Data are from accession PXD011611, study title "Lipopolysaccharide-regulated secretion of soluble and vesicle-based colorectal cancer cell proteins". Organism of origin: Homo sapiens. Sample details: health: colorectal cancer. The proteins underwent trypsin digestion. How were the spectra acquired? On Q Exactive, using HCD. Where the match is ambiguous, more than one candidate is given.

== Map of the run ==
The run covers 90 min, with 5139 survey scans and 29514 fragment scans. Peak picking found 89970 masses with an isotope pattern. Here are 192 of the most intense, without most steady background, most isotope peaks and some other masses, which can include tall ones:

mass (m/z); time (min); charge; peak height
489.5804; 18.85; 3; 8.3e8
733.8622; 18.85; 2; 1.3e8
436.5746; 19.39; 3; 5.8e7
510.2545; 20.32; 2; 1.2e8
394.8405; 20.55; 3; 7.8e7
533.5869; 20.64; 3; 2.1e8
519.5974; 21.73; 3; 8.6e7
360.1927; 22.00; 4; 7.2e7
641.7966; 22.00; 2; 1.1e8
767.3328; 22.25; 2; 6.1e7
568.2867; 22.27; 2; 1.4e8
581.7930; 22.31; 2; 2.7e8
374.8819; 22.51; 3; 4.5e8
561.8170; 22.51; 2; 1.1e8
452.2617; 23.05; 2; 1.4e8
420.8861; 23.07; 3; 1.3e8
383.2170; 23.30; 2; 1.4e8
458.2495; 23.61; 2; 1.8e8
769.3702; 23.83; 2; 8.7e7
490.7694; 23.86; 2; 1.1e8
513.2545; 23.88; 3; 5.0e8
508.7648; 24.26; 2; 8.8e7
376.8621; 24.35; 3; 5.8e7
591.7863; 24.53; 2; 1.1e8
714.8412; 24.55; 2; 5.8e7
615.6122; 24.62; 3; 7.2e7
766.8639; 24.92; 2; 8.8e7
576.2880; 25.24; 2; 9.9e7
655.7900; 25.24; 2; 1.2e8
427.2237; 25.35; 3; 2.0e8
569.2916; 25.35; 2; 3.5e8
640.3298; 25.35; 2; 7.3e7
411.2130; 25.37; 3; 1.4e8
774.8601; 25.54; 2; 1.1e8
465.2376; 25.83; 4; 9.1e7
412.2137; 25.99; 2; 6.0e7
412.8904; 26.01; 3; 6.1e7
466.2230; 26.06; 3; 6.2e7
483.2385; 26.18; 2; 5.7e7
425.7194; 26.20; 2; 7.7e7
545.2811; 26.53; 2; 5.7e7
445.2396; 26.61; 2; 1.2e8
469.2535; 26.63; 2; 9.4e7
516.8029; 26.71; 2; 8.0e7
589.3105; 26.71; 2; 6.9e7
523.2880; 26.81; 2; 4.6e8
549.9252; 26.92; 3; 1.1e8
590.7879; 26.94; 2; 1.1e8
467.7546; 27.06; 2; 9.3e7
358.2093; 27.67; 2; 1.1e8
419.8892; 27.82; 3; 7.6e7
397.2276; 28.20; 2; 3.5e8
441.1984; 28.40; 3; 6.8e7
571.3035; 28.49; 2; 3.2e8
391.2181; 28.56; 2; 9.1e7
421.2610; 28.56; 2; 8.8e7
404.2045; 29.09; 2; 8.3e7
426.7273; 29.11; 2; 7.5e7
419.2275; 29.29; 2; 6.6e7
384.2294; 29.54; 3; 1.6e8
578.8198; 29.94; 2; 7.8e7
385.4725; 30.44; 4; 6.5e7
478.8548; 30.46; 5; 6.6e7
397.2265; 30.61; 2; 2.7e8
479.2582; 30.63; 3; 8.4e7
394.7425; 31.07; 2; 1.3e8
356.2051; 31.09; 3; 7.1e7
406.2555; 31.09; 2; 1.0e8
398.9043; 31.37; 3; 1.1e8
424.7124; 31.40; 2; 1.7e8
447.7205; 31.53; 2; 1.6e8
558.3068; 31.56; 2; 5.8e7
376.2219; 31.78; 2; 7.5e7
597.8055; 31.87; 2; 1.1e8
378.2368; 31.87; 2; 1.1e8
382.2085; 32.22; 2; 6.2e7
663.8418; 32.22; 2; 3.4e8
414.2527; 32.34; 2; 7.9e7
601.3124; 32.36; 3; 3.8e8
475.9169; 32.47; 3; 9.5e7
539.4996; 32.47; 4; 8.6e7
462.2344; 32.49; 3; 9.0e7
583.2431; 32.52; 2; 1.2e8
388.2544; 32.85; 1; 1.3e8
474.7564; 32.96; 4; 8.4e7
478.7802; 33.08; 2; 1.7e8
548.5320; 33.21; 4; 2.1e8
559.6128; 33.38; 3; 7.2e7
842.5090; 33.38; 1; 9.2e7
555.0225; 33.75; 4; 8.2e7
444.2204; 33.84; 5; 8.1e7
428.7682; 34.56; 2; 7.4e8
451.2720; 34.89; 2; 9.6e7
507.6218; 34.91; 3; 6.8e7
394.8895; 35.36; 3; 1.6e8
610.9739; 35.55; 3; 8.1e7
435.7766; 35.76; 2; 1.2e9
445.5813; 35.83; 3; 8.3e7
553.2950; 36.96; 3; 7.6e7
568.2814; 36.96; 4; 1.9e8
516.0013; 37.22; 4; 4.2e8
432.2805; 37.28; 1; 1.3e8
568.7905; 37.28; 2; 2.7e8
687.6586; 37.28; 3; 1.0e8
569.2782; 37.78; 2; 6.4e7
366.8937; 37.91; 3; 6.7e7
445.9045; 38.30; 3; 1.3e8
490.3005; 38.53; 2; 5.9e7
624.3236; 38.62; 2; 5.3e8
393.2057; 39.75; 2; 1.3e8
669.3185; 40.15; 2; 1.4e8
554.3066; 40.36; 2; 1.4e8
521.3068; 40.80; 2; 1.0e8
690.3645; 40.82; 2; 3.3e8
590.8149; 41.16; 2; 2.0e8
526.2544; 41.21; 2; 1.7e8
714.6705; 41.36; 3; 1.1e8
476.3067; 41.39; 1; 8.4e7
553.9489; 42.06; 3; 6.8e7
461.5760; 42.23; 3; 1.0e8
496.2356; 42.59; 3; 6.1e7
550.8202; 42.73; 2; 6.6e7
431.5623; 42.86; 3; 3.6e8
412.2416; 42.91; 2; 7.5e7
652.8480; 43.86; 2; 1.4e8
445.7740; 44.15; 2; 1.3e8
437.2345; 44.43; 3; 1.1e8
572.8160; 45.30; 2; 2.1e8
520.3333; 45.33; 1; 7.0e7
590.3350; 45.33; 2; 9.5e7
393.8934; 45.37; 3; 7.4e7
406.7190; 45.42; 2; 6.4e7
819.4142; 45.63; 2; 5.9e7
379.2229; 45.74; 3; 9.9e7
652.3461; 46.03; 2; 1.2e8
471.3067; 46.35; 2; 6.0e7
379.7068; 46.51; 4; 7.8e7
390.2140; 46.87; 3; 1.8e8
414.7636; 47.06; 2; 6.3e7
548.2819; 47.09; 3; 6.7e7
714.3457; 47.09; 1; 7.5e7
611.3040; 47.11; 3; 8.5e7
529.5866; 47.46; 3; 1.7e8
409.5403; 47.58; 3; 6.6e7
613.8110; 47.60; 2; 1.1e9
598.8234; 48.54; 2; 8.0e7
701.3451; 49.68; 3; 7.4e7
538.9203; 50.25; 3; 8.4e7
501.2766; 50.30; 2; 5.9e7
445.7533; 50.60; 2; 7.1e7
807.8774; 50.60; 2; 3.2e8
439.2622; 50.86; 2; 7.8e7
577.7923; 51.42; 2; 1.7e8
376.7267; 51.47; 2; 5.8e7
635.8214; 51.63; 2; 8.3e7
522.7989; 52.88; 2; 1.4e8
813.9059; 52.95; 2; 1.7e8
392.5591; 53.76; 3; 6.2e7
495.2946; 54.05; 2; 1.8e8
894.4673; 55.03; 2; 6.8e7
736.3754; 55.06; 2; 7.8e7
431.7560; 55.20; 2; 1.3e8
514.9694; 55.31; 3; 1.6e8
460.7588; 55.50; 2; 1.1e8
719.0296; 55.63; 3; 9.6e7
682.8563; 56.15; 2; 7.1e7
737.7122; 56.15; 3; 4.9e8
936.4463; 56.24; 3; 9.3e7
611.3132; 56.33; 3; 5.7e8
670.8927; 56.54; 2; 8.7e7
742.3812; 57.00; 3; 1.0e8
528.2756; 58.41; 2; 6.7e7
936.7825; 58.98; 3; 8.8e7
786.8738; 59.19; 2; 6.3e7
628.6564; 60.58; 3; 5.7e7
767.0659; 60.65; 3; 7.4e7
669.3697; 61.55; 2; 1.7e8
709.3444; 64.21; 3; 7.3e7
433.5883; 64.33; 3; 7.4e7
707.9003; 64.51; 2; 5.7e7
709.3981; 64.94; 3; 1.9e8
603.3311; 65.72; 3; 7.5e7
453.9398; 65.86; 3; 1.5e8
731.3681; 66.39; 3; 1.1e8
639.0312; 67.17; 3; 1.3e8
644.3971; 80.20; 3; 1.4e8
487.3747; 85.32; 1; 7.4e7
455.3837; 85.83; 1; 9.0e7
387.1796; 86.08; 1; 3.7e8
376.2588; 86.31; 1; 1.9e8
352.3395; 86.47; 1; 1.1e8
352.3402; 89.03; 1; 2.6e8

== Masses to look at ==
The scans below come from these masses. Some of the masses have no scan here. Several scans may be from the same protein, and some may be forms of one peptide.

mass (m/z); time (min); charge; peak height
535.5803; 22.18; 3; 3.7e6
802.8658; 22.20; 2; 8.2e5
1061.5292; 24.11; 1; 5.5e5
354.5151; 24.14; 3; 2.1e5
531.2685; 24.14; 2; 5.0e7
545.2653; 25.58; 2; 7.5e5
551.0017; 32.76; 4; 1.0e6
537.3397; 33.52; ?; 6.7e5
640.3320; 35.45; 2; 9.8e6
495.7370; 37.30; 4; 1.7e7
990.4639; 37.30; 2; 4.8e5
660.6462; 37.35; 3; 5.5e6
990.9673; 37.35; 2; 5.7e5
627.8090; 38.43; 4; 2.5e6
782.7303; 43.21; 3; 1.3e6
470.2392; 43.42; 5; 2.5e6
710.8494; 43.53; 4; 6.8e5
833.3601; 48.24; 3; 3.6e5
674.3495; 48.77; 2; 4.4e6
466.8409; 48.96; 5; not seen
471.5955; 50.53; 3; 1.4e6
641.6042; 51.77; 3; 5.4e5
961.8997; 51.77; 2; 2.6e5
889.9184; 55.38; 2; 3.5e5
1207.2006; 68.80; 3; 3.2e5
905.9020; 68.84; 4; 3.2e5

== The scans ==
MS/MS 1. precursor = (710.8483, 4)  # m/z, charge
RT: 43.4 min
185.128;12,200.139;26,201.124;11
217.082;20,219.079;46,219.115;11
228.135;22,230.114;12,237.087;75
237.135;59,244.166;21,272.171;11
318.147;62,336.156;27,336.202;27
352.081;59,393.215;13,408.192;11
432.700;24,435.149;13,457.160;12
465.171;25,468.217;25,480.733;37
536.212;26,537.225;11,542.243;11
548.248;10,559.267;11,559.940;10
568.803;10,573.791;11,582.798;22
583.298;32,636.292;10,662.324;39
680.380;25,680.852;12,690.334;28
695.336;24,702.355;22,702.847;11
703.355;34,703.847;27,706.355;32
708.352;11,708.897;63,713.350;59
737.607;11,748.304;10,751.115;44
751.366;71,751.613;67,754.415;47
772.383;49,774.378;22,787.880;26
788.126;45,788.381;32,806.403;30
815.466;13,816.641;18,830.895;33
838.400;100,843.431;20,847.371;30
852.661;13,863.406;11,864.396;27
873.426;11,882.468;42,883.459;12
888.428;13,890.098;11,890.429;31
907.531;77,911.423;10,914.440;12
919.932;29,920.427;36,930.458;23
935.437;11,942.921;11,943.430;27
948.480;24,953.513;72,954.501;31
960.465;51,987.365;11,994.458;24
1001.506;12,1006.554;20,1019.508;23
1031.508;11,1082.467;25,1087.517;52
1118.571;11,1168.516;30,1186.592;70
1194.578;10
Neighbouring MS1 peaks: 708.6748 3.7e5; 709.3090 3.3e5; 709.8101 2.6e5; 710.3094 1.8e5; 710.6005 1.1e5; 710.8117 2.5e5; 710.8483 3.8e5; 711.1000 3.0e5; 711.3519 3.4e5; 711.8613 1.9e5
Peak annotations: [(838.400, "y(14)++"), (772.383, "b(7)"), (920.427, "y(15)++ M+1"), (706.355, "y(6)"), (583.298, "b(10)++ M+1"), (806.403, "y(14)-CH4SO++"), (919.932, "y(15)++"), (703.847, "b(12)-H2O++"), (948.480, "y(8)"), (930.458, "y(8)-H2O"), (1019.508, "y(9)"), (582.798, "b(10)++"), (573.791, "b(10)-H2O++"), (559.267, "y(14)+++"), (873.426, "b(8)"), (708.352, "y(12)++"), (408.192, "y(3)"), (911.423, "y(15)-NH3++")]
Candidate: TAENKLDTKYPYVC(cam)HAELNAIM(ox)NK as its M+1 isotope (confidence 85%)

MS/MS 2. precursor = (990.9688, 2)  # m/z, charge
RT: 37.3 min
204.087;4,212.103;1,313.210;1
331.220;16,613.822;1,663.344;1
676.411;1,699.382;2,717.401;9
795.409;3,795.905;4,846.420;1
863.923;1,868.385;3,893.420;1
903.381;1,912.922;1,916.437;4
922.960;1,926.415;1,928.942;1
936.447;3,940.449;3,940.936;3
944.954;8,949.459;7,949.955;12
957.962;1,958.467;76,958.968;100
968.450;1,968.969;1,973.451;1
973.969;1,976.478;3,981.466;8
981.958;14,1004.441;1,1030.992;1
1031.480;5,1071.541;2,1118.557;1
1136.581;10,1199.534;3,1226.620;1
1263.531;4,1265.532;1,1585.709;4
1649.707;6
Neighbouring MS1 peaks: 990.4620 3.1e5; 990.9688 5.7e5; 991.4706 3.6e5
Peak annotations: [(958.467, "y(9)-H2O"), (331.220, "y(2)"), (981.958, "precursor-NH3++"), (717.401, "y(6)"), (981.466, "precursor-H2O++"), (1649.707, "b(15)"), (1263.531, "b(11)"), (1585.709, "b(15)-CH4SO"), (795.905, "y(14)++ M+1"), (1199.534, "b(11)-CH4SO"), (940.449, "b(8)-CH4SO"), (976.478, "y(9)"), (795.409, "y(14)++"), (699.382, "y(6)-H2O"), (1071.541, "y(10)-H2O"), (1226.620, "y(11)"), (613.822, "y(11)++"), (313.210, "y(2)-H2O"), (663.344, "y(12)++"), (1004.441, "b(8)")]
Candidate: M(ox)NEYTVHLGSDTLGDRR as its M+1 isotope (confidence 80%)

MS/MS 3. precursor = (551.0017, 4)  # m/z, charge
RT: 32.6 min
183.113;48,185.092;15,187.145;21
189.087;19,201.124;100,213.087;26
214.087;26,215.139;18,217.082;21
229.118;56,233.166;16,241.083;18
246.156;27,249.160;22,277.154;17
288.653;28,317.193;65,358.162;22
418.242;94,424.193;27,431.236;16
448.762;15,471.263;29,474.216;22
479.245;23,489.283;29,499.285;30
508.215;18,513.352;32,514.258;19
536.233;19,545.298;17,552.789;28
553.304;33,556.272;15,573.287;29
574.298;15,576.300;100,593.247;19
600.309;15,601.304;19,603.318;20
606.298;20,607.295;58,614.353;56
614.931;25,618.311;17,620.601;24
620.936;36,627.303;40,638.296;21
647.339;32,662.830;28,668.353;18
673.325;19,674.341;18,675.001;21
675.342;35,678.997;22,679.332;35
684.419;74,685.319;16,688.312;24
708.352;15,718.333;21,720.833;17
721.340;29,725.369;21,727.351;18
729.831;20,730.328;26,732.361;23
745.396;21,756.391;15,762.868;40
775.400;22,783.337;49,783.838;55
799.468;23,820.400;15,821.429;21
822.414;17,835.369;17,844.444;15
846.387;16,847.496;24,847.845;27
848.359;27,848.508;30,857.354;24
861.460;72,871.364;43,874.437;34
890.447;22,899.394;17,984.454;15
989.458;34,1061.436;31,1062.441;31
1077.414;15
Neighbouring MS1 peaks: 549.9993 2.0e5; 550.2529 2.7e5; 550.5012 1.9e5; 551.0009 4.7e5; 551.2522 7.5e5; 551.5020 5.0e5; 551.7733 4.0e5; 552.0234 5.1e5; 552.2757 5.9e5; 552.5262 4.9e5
Peak annotations: [(201.124, "a(2)"), (418.242, "y(4)"), (317.193, "y(3)"), (229.118, "b(2)"), (783.838, "y(14)++ M+1"), (783.337, "y(14)++"), (620.936, "y(16)+++ M+1"), (489.283, "y(5)"), (471.263, "b(4)-H2O"), (847.845, "b(14)-H2O++"), (246.156, "y(2)"), (848.359, "b(14)-NH3++"), (620.601, "y(16)+++"), (358.162, "y(10)+++"), (601.304, "y(6)-NH3"), (600.309, "y(6)-H2O")]
Candidate: EVIFM(ox)SDKYHDSDEATAAR (confidence 99%)

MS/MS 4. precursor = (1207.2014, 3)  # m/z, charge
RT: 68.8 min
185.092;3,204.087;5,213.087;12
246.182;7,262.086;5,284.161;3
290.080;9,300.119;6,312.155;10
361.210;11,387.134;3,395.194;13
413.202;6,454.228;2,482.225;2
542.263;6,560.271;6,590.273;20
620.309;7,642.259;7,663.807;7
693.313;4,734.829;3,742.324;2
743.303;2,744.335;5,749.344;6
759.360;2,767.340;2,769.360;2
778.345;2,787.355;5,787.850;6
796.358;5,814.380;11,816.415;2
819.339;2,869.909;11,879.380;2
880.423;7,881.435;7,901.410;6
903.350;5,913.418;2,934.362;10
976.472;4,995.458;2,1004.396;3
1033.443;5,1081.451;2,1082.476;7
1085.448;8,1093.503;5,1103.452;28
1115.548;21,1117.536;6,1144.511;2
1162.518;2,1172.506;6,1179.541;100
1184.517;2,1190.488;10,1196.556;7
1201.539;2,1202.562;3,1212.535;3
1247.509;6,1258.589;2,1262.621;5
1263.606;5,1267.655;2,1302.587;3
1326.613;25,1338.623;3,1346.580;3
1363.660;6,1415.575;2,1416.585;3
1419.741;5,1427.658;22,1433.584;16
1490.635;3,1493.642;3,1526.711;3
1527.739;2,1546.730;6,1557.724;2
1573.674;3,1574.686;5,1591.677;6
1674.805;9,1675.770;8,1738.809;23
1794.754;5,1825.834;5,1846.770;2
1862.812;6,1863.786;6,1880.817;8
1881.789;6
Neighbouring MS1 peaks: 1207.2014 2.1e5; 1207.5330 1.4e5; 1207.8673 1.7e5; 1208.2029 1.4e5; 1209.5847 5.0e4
Peak annotations: [(1179.541, "y(10)"), (1103.452, "b(10)"), (1326.613, "y(11)"), (1738.809, "y(15)"), (1427.658, "y(12)"), (1115.548, "y(10)-CH4SO"), (590.273, "y(10)++"), (1433.584, "b(13)"), (213.087, "internal PD"), (361.210, "y(3)"), (869.909, "y(15)++"), (312.155, "internal PDV"), (1190.488, "b(11)"), (1674.805, "y(15)-CH4SO"), (290.080, "b(2)"), (1085.448, "b(10)-H2O"), (663.807, "y(11)++"), (620.309, "y(5)"), (246.182, "y(2)"), (642.259, "b(6)"), (1082.476, "y(9)"), (880.423, "y(7)"), (749.344, "y(6)-H2O"), (1247.509, "b(12)"), (1591.677, "b(15)"), (413.202, "internal PDVT"), (300.119, "internal SPD"), (560.271, "internal PDVTF"), (1363.660, "y(12)-CH4SO"), (1825.834, "y(16)"), (903.350, "b(8)"), (1093.503, "y(20)++"), (262.086, "a(2)"), (185.092, "internal SP"), (1004.396, "b(9)"), (387.134, "b(3)"), (1416.585, "b(13)-H2O M+1"), (1526.711, "y(13)"), (995.458, "y(8)"), (767.340, "y(6)"), (1258.589, "y(23)++"), (1415.575, "b(13)-H2O"), (913.418, "y(16)++"), (743.303, "b(7)"), (454.228, "internal PPGTT"), (1162.518, "y(10)-NH3")]
Candidate: C(cam)EPPGTTC(cam)TVSGWGTTTSPDVTFPSDLM(ox)C(cam)VDVK as its M+1 isotope (confidence 99%)

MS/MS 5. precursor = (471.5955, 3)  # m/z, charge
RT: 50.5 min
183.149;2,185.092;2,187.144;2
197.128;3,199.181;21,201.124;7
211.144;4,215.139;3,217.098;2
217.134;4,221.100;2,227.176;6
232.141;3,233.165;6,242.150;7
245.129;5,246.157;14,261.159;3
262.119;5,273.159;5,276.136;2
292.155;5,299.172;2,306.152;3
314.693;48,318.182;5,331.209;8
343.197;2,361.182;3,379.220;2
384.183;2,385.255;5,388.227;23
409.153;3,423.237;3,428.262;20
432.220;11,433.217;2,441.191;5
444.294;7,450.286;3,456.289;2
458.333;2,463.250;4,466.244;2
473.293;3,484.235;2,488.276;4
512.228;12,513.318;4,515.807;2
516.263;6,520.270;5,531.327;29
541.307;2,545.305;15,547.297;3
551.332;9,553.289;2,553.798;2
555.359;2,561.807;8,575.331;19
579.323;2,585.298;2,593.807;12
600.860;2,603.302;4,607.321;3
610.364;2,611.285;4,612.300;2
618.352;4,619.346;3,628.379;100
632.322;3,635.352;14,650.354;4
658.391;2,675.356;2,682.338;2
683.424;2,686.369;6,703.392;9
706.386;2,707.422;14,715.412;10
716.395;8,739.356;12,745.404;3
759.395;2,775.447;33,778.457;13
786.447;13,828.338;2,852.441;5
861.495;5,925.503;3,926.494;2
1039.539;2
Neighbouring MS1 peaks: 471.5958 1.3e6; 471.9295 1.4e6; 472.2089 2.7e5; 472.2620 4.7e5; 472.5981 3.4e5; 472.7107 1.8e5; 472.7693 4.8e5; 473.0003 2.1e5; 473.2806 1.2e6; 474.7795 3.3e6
Peak annotations: [(199.181, "a(2)"), (707.422, "y(6)"), (778.457, "y(7)"), (593.807, "y(10)++"), (551.332, "y(4)"), (561.807, "y(10)-CH4SO++"), (227.176, "b(2)"), (520.270, "y(9)++"), (861.495, "y(8)-CH4SO"), (217.134, "y(3)-NH3++"), (463.250, "y(8)++"), (650.354, "y(11)++"), (488.276, "y(9)-CH4SO++"), (618.352, "y(11)-CH4SO++"), (925.503, "y(8)"), (450.286, "y(3)"), (585.298, "y(10)-NH3++"), (1039.539, "y(9)")]
Candidate: LLFNM(ox)AGVTFRK (confidence 90%)

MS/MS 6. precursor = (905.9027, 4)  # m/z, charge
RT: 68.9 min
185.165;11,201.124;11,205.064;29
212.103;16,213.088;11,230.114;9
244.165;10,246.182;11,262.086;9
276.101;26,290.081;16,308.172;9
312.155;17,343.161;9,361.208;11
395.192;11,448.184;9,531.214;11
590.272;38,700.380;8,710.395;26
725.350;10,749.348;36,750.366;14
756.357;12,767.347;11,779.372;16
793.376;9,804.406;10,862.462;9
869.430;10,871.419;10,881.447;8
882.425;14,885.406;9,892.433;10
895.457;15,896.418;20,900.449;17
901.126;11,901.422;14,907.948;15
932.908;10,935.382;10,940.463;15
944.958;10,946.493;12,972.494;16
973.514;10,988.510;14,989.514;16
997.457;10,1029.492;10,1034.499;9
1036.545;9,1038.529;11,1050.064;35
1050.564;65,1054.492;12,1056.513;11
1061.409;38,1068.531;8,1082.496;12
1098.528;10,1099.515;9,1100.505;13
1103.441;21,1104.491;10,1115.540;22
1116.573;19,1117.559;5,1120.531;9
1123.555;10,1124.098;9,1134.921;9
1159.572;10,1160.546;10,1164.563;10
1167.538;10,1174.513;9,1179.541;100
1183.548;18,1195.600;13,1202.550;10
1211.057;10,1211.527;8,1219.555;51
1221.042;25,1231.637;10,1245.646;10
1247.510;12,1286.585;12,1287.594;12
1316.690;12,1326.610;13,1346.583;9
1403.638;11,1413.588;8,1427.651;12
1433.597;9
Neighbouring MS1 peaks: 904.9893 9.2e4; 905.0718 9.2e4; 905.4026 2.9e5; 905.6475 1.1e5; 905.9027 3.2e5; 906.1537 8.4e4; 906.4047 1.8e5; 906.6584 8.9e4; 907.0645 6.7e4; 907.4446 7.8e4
Peak annotations: [(1179.541, "y(10)"), (590.272, "y(10)++"), (1115.540, "y(10)-CH4SO"), (1103.441, "b(10)"), (290.081, "b(2)"), (1326.610, "y(11)"), (1247.510, "b(12)"), (1082.496, "y(9)"), (1427.651, "y(12)"), (361.208, "y(3)"), (246.182, "y(2)"), (901.126, "precursor-NH3++++"), (767.347, "y(6)"), (262.086, "a(2)"), (1433.597, "b(13)")]
Candidate: C(cam)EPPGTTC(cam)TVSGWGTTTSPDVTFPSDLM(ox)C(cam)VDVK as its M+2 isotope (confidence 90%)

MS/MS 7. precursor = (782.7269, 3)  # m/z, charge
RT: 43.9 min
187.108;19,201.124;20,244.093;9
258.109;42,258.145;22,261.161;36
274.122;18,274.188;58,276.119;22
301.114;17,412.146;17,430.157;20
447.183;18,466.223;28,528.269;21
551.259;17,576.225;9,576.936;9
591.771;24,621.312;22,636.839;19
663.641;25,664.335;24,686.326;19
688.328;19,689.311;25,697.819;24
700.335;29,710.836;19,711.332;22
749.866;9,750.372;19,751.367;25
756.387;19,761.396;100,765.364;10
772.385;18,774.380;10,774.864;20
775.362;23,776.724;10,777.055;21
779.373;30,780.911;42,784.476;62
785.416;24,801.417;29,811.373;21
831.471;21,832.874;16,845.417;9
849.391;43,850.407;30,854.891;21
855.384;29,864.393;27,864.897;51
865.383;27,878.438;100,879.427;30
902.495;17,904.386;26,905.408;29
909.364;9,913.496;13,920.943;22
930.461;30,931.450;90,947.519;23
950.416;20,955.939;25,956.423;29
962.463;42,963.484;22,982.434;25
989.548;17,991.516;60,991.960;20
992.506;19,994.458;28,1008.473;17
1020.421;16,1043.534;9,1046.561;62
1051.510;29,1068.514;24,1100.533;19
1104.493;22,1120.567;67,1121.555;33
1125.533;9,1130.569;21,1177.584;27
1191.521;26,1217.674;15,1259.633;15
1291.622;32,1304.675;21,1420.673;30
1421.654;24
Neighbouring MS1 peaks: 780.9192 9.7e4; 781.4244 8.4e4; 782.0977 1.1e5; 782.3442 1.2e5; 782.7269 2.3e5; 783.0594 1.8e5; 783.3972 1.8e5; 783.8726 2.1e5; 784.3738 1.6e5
Peak annotations: [(761.396, "precursor-CH4SO+++"), (864.897, "b(15)++ M+1"), (1121.555, "y(19)-NH3++"), (700.335, "b(12)++"), (855.384, "b(15)-H2O++"), (994.458, "b(17)++"), (864.393, "b(15)++"), (664.335, "b(6)-H2O"), (947.519, "y(8)"), (920.943, "b(16)++"), (528.269, "b(4)"), (777.055, "precursor-NH3+++"), (1100.533, "b(19)++"), (776.724, "precursor-H2O+++"), (749.866, "b(13)++"), (845.417, "b(7)")]
Candidate: SFRHPGYSTQTHVNDLM(ox)LVK (confidence 90%)

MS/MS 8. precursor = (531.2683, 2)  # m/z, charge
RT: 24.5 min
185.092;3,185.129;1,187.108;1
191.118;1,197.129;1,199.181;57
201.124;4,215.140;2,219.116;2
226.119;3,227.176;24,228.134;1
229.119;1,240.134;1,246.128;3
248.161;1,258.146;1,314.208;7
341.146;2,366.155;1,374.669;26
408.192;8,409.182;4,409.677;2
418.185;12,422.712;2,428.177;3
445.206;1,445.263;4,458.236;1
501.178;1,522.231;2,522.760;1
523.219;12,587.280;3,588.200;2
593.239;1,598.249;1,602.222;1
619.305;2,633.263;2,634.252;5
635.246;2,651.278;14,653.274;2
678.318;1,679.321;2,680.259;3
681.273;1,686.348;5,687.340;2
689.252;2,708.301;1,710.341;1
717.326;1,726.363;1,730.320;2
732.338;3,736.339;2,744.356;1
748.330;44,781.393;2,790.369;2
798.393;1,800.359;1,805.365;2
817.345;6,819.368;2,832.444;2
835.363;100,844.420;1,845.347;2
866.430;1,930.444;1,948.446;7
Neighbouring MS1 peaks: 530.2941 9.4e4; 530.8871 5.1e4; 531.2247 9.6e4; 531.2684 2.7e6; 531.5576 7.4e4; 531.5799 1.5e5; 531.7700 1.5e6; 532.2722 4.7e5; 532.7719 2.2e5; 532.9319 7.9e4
Peak annotations: [(835.363, "y(7)"), (199.181, "a(2)"), (748.330, "y(6)"), (374.669, "y(6)++"), (227.176, "b(2)"), (651.278, "y(5)"), (523.219, "y(4)"), (418.185, "y(7)++"), (408.192, "y(3)"), (314.208, "b(3)"), (948.446, "y(8)"), (817.345, "y(7)-H2O"), (634.252, "y(5)-NH3"), (409.182, "y(7)-H2O++"), (201.124, "internal IS"), (428.177, "internal SPQD"), (185.092, "internal SP"), (226.119, "internal PQ"), (633.263, "y(5)-H2O"), (341.146, "internal PQD"), (730.320, "y(6)-H2O"), (248.161, "y(2)"), (501.178, "internal PQDC(cam)"), (366.155, "y(6)-NH3++"), (602.222, "internal PQDC(cam)T"), (522.760, "precursor-NH3++"), (930.444, "y(8)-H2O")]
Candidate: LISPQDC(cam)TK (confidence 99%)

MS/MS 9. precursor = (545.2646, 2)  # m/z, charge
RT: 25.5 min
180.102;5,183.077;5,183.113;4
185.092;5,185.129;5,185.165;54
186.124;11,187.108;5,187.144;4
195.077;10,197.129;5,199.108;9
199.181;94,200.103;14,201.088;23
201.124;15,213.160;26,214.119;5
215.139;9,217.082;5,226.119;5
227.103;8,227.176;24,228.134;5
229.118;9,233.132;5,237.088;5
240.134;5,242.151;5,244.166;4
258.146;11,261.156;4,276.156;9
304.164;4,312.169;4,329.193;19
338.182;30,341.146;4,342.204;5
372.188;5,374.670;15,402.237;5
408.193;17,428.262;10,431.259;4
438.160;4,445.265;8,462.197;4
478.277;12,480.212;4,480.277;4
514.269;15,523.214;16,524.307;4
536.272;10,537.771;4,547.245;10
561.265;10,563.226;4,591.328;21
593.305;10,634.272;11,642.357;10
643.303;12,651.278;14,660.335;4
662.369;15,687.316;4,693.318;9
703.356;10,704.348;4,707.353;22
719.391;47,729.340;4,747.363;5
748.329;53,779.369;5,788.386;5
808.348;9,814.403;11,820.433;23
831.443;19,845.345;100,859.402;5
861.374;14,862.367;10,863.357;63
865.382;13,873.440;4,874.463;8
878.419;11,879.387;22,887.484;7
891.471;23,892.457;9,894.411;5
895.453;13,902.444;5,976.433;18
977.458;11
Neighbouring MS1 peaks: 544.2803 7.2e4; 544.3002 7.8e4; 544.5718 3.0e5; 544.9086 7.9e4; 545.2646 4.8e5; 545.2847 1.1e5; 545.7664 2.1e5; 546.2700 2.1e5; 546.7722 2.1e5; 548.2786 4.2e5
Relative to scan 8, the neutral mass is about 27.99 Da heavier. The peaks in common include that scan's b(2), y(3), y(4), y(5), y(6) and y(6)++. Shifted by that mass: scan 8's b(3) to 342.204, y(7) to 863.357, y(8) to 976.433.
Peak annotations: [(845.345, "y(7)-H2O"), (199.181, "a(2)"), (863.357, "y(7)"), (748.329, "y(6)"), (227.176, "b(2)"), (976.433, "y(8)"), (408.193, "y(3)"), (523.214, "y(4)"), (374.670, "y(6)++"), (651.278, "y(5)"), (342.204, "b(3)"), (341.146, "internal S(fo)PQ"), (480.212, "y(8)-NH3++")]
Candidate: LIS(fo)PQDC(cam)TK (confidence 90%)

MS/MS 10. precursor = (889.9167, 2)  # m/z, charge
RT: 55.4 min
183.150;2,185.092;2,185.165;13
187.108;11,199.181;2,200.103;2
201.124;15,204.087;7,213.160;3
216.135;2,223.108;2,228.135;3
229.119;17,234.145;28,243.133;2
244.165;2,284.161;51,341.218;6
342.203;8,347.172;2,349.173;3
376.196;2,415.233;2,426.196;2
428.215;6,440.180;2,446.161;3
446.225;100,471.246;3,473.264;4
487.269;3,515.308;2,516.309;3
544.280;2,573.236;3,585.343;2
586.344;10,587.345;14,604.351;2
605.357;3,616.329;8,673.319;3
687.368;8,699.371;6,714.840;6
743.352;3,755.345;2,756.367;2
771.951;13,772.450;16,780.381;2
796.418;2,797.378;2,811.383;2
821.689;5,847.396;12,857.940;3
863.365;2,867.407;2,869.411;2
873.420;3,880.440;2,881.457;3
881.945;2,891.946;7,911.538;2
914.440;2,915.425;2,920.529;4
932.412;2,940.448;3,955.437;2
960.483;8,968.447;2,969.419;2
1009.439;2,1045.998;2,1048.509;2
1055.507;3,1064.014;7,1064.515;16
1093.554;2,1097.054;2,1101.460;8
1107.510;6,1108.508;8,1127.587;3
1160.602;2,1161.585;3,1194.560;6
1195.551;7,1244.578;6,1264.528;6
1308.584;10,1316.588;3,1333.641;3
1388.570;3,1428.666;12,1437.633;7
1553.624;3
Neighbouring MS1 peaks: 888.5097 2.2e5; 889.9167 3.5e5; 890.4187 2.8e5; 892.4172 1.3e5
Peak annotations: [(446.225, "y(4)"), (234.145, "y(2)"), (229.119, "b(2)"), (201.124, "a(2)"), (847.396, "y(8)"), (1308.584, "y(12)"), (960.483, "y(9)"), (616.329, "y(6)"), (342.203, "b(3)"), (1108.508, "y(10) M+1"), (687.368, "y(7)"), (1437.633, "y(13)"), (428.215, "y(4)-H2O"), (1107.510, "y(10)"), (1194.560, "y(11)"), (1316.588, "b(12)-NH3"), (471.246, "b(4)"), (349.173, "y(3)"), (915.425, "b(8)-NH3"), (216.135, "y(2)-H2O"), (914.440, "b(8)-H2O")]
Candidate: DLLENSM(ox)LC(cam)AGIPDSK (confidence 99%)

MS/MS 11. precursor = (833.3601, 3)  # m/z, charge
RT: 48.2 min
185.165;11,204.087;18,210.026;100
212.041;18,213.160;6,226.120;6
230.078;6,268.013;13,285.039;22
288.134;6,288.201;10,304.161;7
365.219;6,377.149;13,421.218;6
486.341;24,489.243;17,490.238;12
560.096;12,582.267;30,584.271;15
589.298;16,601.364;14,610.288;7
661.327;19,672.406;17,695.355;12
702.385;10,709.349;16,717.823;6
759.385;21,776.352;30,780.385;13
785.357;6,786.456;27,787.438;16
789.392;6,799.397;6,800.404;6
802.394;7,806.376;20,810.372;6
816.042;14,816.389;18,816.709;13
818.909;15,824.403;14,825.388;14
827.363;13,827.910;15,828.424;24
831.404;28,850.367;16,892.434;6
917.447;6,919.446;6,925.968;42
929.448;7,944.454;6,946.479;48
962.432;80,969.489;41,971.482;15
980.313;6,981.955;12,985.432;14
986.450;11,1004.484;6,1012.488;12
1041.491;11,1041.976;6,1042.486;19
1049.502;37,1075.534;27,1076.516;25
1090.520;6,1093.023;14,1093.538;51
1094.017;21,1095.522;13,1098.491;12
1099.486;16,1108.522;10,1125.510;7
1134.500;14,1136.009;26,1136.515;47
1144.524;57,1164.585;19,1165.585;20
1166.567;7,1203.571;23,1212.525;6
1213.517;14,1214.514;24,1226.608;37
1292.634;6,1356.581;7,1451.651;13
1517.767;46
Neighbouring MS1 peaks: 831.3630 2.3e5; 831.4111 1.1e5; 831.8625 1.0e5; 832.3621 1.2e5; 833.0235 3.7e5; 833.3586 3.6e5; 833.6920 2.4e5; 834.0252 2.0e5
Peak annotations: no ion series assigned
Candidate: no peptide assigned

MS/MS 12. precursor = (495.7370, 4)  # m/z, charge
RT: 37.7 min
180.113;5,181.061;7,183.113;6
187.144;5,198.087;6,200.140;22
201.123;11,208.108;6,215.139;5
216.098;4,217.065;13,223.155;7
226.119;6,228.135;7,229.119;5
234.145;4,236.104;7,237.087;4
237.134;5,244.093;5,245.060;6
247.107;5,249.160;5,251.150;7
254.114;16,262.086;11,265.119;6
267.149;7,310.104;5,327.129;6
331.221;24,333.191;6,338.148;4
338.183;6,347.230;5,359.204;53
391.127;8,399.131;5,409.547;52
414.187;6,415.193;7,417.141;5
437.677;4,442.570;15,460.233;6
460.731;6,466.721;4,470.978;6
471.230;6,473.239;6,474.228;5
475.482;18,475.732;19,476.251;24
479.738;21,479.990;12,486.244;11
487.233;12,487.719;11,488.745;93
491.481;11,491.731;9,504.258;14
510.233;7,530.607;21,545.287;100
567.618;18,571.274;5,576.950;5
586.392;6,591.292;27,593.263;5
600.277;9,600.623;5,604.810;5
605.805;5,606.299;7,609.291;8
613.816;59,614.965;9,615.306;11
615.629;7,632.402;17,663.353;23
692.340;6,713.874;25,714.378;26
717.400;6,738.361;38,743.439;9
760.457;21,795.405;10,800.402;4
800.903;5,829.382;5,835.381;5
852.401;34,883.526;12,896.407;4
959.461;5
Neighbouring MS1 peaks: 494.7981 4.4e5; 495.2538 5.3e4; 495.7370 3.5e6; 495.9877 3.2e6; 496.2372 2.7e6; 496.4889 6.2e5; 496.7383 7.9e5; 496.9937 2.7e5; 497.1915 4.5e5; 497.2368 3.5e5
Peak annotations: [(545.287, "y(10)++"), (488.745, "y(9)++"), (613.816, "y(11)++"), (359.204, "y(6)++"), (409.547, "y(11)+++"), (714.378, "y(13)++ M+1"), (713.874, "y(13)++"), (331.221, "y(2)"), (476.251, "y(13)+++"), (663.353, "y(12)++"), (530.607, "y(14)+++"), (479.738, "y(9)-H2O++"), (442.570, "y(12)+++"), (491.481, "precursor-NH3++++"), (486.244, "y(4)-NH3"), (262.086, "b(2)"), (201.123, "internal TV"), (795.405, "y(14)++"), (491.731, "precursor-NH3++++ M+1"), (391.127, "b(3)"), (251.150, "internal HL"), (223.155, "internal HL-CO"), (183.113, "internal TV-H2O"), (265.119, "internal YT"), (198.087, "b(2)-CH4SO"), (460.731, "y(8)++ M+1"), (460.233, "y(8)++"), (338.183, "internal TVH"), (245.060, "b(2)-NH3"), (717.400, "y(6)"), (327.129, "b(3)-CH4SO"), (244.093, "internal NE"), (604.810, "y(11)-H2O++"), (215.139, "internal TL"), (187.144, "internal TL-CO"), (237.134, "internal VH"), (247.107, "internal YT-H2O"), (959.461, "y(9)-NH3"), (216.098, "internal NE-CO"), (437.677, "b(7)-NH3++")]
Candidate: M(ox)NEYTVHLGSDTLGDRR (confidence 99%)

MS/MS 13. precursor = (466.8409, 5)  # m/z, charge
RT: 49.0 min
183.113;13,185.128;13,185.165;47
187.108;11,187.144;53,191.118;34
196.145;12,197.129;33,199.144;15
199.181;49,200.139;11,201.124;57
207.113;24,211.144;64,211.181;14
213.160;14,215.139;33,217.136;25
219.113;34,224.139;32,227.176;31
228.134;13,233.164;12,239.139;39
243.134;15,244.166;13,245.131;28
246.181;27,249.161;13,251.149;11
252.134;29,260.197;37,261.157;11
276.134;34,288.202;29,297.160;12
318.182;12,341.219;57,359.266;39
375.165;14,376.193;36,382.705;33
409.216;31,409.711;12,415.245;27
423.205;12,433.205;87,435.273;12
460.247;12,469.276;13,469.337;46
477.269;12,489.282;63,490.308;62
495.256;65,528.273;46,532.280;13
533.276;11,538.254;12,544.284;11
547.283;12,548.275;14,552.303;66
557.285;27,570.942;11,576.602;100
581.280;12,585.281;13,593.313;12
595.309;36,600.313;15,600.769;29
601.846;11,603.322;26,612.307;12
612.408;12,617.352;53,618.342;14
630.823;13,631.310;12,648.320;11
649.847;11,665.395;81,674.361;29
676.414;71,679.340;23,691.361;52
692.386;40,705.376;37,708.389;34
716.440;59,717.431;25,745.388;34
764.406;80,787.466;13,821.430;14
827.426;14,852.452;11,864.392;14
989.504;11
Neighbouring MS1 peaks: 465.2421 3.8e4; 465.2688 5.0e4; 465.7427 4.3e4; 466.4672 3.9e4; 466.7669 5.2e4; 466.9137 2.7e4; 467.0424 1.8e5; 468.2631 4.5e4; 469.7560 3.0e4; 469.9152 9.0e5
Peak annotations: [(576.602, "b(15)+++"), (490.308, "y(4)"), (691.361, "y(12)-NH3++"), (528.273, "b(4)"), (359.266, "y(3)"), (246.181, "y(2)"), (207.113, "a(2)"), (864.392, "b(15)++"), (423.205, "b(7)++"), (581.280, "b(10)++"), (538.254, "b(14)+++")]
Candidate: SFRHPGYSTQTHVNDLMLVK (confidence 90%)

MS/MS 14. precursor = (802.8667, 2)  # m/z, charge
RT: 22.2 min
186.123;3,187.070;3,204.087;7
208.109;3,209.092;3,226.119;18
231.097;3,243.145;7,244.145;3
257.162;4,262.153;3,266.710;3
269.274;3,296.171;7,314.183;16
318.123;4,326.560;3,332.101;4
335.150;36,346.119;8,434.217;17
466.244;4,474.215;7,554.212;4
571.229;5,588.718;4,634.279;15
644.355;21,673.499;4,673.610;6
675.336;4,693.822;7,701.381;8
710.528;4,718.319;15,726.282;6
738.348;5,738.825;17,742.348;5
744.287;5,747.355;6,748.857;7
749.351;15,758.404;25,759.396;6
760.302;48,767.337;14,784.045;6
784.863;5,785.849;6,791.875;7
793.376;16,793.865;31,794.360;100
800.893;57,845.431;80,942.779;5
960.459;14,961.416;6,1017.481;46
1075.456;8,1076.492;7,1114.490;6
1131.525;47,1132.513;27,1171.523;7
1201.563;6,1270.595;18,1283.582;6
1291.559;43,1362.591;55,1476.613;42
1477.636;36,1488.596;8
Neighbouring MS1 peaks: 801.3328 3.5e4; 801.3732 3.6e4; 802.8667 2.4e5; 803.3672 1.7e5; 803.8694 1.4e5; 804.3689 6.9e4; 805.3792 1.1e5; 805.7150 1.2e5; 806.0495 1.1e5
Peak annotations: [(794.360, "precursor-NH3++"), (845.431, "y(8)"), (1362.591, "y(13)"), (760.302, "b(7)"), (1131.525, "y(11)"), (1017.481, "y(10)"), (1291.559, "y(12)"), (335.150, "y(2)"), (793.865, "precursor-H2O++"), (758.404, "y(7)"), (644.355, "y(5)"), (226.119, "b(2)-NH3"), (1270.595, "b(13)"), (434.217, "y(3)"), (738.825, "y(14)++"), (314.183, "b(3)"), (960.459, "y(9)"), (701.381, "y(6)"), (346.119, "internal NAC(cam)"), (1171.523, "b(12)"), (474.215, "b(4)"), (243.145, "b(2)"), (296.171, "b(3)-H2O"), (1114.490, "y(11)-NH3"), (571.229, "b(5)-NH3"), (318.123, "y(2)-NH3"), (332.101, "internal C(cam)NG")]
Candidate: KNAC(cam)NGDSGGPLVC(cam)R (confidence 99%)

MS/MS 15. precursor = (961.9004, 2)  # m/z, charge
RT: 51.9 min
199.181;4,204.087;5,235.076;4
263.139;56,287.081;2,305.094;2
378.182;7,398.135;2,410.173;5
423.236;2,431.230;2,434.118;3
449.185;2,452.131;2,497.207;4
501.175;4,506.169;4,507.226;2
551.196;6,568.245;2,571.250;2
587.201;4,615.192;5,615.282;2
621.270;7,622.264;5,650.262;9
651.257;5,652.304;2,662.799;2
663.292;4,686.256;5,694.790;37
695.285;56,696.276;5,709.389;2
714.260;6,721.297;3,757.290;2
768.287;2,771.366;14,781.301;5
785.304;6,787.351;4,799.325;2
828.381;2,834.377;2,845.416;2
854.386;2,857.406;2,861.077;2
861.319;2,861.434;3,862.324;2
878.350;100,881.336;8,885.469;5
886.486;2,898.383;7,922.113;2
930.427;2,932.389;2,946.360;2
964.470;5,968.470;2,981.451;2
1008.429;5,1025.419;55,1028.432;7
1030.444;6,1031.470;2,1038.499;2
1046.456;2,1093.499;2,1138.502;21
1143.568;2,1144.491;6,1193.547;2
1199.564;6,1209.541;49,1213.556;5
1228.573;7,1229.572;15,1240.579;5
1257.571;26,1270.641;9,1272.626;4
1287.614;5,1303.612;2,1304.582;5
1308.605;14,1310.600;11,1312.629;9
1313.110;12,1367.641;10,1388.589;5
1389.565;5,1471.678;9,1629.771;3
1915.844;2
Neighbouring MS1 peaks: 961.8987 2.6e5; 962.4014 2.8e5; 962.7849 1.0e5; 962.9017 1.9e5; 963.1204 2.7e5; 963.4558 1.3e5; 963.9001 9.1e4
Peak annotations: [(878.350, "y(7)"), (1025.419, "y(8)"), (1209.541, "y(10)"), (1138.502, "y(9)"), (1308.605, "y(11)"), (650.262, "b(6)-CH4SO"), (1471.678, "y(12)"), (621.270, "y(5)"), (378.182, "y(3)"), (898.383, "b(8)"), (551.196, "b(5)-CH4SO"), (714.260, "b(6)"), (785.304, "b(7)"), (615.192, "b(5)"), (781.301, "y(6)"), (410.173, "internal M(ox)YV"), (497.207, "internal SM(ox)YV"), (587.201, "a(5)"), (501.175, "internal PC(cam)NE"), (434.118, "b(4)-H2O"), (721.297, "b(7)-CH4SO"), (287.081, "b(3)-H2O"), (507.226, "y(4)"), (452.131, "b(4)"), (305.094, "b(3)"), (981.451, "b(9)-CH4SO"), (862.324, "y(7)-NH3 M+1"), (861.319, "y(7)-NH3")]
Candidate: GC(cam)SM(ox)YVALFPC(cam)NEC(cam)AK (confidence 99%)

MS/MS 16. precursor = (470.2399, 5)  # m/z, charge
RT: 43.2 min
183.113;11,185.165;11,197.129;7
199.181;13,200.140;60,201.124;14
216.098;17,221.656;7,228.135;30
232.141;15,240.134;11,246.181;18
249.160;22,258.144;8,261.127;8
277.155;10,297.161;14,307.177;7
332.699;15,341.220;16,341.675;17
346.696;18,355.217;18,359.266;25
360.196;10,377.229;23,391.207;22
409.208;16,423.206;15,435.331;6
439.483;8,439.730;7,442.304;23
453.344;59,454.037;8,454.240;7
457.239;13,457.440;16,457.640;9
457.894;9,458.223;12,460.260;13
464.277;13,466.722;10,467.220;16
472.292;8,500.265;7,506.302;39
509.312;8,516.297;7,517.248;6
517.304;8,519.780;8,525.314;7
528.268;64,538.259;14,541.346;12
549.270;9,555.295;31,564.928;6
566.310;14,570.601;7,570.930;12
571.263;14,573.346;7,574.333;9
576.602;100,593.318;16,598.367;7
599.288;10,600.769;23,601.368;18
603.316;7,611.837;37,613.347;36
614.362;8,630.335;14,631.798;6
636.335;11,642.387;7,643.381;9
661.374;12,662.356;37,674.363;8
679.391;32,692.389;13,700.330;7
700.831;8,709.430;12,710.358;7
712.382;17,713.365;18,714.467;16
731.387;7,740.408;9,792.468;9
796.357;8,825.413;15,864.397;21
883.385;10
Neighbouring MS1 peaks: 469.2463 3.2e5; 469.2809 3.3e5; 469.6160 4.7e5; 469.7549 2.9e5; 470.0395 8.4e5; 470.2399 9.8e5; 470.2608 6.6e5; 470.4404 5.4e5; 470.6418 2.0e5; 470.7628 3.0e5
Peak annotations: [(576.602, "b(15)+++"), (528.268, "b(4)"), (506.302, "y(4)"), (359.266, "y(3)"), (442.304, "y(4)-CH4SO"), (391.207, "b(3)"), (864.397, "b(15)++"), (246.181, "y(2)"), (341.675, "b(6)++"), (593.318, "y(10)++"), (467.220, "b(12)+++"), (457.440, "precursor-CH4SO^5 M+1"), (423.206, "b(7)++"), (538.259, "b(14)+++"), (457.239, "precursor-CH4SO^5"), (466.722, "b(8)++"), (360.196, "internal M(ox)LV"), (457.640, "precursor-CH4SO^5 M+2"), (700.831, "b(12)++ M+1"), (700.330, "b(12)++"), (517.248, "b(9)++"), (631.798, "b(11)++")]
Candidate: SFRHPGYSTQTHVNDLM(ox)LVK as its M+1 isotope (confidence 99%)

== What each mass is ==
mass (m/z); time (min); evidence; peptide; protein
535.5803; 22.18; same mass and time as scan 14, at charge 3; KNAC(cam)NGDSGGPLVC(cam)R; KLK7
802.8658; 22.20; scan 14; KNAC(cam)NGDSGGPLVC(cam)R; KLK7
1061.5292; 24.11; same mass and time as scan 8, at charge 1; LISPQDC(cam)TK; KLK7
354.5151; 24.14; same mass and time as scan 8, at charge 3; LISPQDC(cam)TK; KLK7
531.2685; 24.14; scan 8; LISPQDC(cam)TK; KLK7
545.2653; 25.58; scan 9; LIS(fo)PQDC(cam)TK; KLK7
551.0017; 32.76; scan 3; EVIFM(ox)SDKYHDSDEATAAR; DCTD
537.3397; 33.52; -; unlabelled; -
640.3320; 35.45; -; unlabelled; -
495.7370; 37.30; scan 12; M(ox)NEYTVHLGSDTLGDRR; KLK7
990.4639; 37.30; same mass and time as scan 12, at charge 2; M(ox)NEYTVHLGSDTLGDRR; KLK7
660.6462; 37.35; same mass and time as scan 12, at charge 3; M(ox)NEYTVHLGSDTLGDRR; KLK7
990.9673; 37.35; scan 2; M(ox)NEYTVHLGSDTLGDRR as its M+1 isotope (uncertain); KLK7, if the peptide is right
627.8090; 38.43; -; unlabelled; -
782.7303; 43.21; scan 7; SFRHPGYSTQTHVNDLM(ox)LVK; KLK7
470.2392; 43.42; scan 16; SFRHPGYSTQTHVNDLM(ox)LVK as its M+1 isotope; KLK7
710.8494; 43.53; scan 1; TAENKLDTKYPYVC(cam)HAELNAIM(ox)NK as its M+1 isotope; DCTD
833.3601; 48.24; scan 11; unlabelled; -
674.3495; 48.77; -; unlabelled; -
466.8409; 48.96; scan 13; SFRHPGYSTQTHVNDLMLVK; KLK7
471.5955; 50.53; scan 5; LLFNM(ox)AGVTFRK; DCTD
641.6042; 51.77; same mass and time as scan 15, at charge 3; GC(cam)SM(ox)YVALFPC(cam)NEC(cam)AK; DCTD
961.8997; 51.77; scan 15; GC(cam)SM(ox)YVALFPC(cam)NEC(cam)AK; DCTD
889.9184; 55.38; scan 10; DLLENSM(ox)LC(cam)AGIPDSK; KLK7
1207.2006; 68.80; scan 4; C(cam)EPPGTTC(cam)TVSGWGTTTSPDVTFPSDLM(ox)C(cam)VDVK as its M+1 isotope; KLK7
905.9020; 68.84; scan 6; C(cam)EPPGTTC(cam)TVSGWGTTTSPDVTFPSDLM(ox)C(cam)VDVK as its M+2 isotope; KLK7

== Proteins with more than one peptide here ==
- Scans 1, 3, 5 and 15: 4 peptides of Deoxycytidylate deaminase (DCTD, P32321). These scans cover residues 70-93, 100-115 and 124-154 of its 178 residues.
- Scans 4, 6, 7, 8, 9, 10, 12, 13, 14 and 16: 6 peptides of Kallikrein-7 (KLK7, P49862). These scans cover residues 73-89, 98-117, 137-178 and 182-212 of its 253 residues. Scan 2 may belong here too.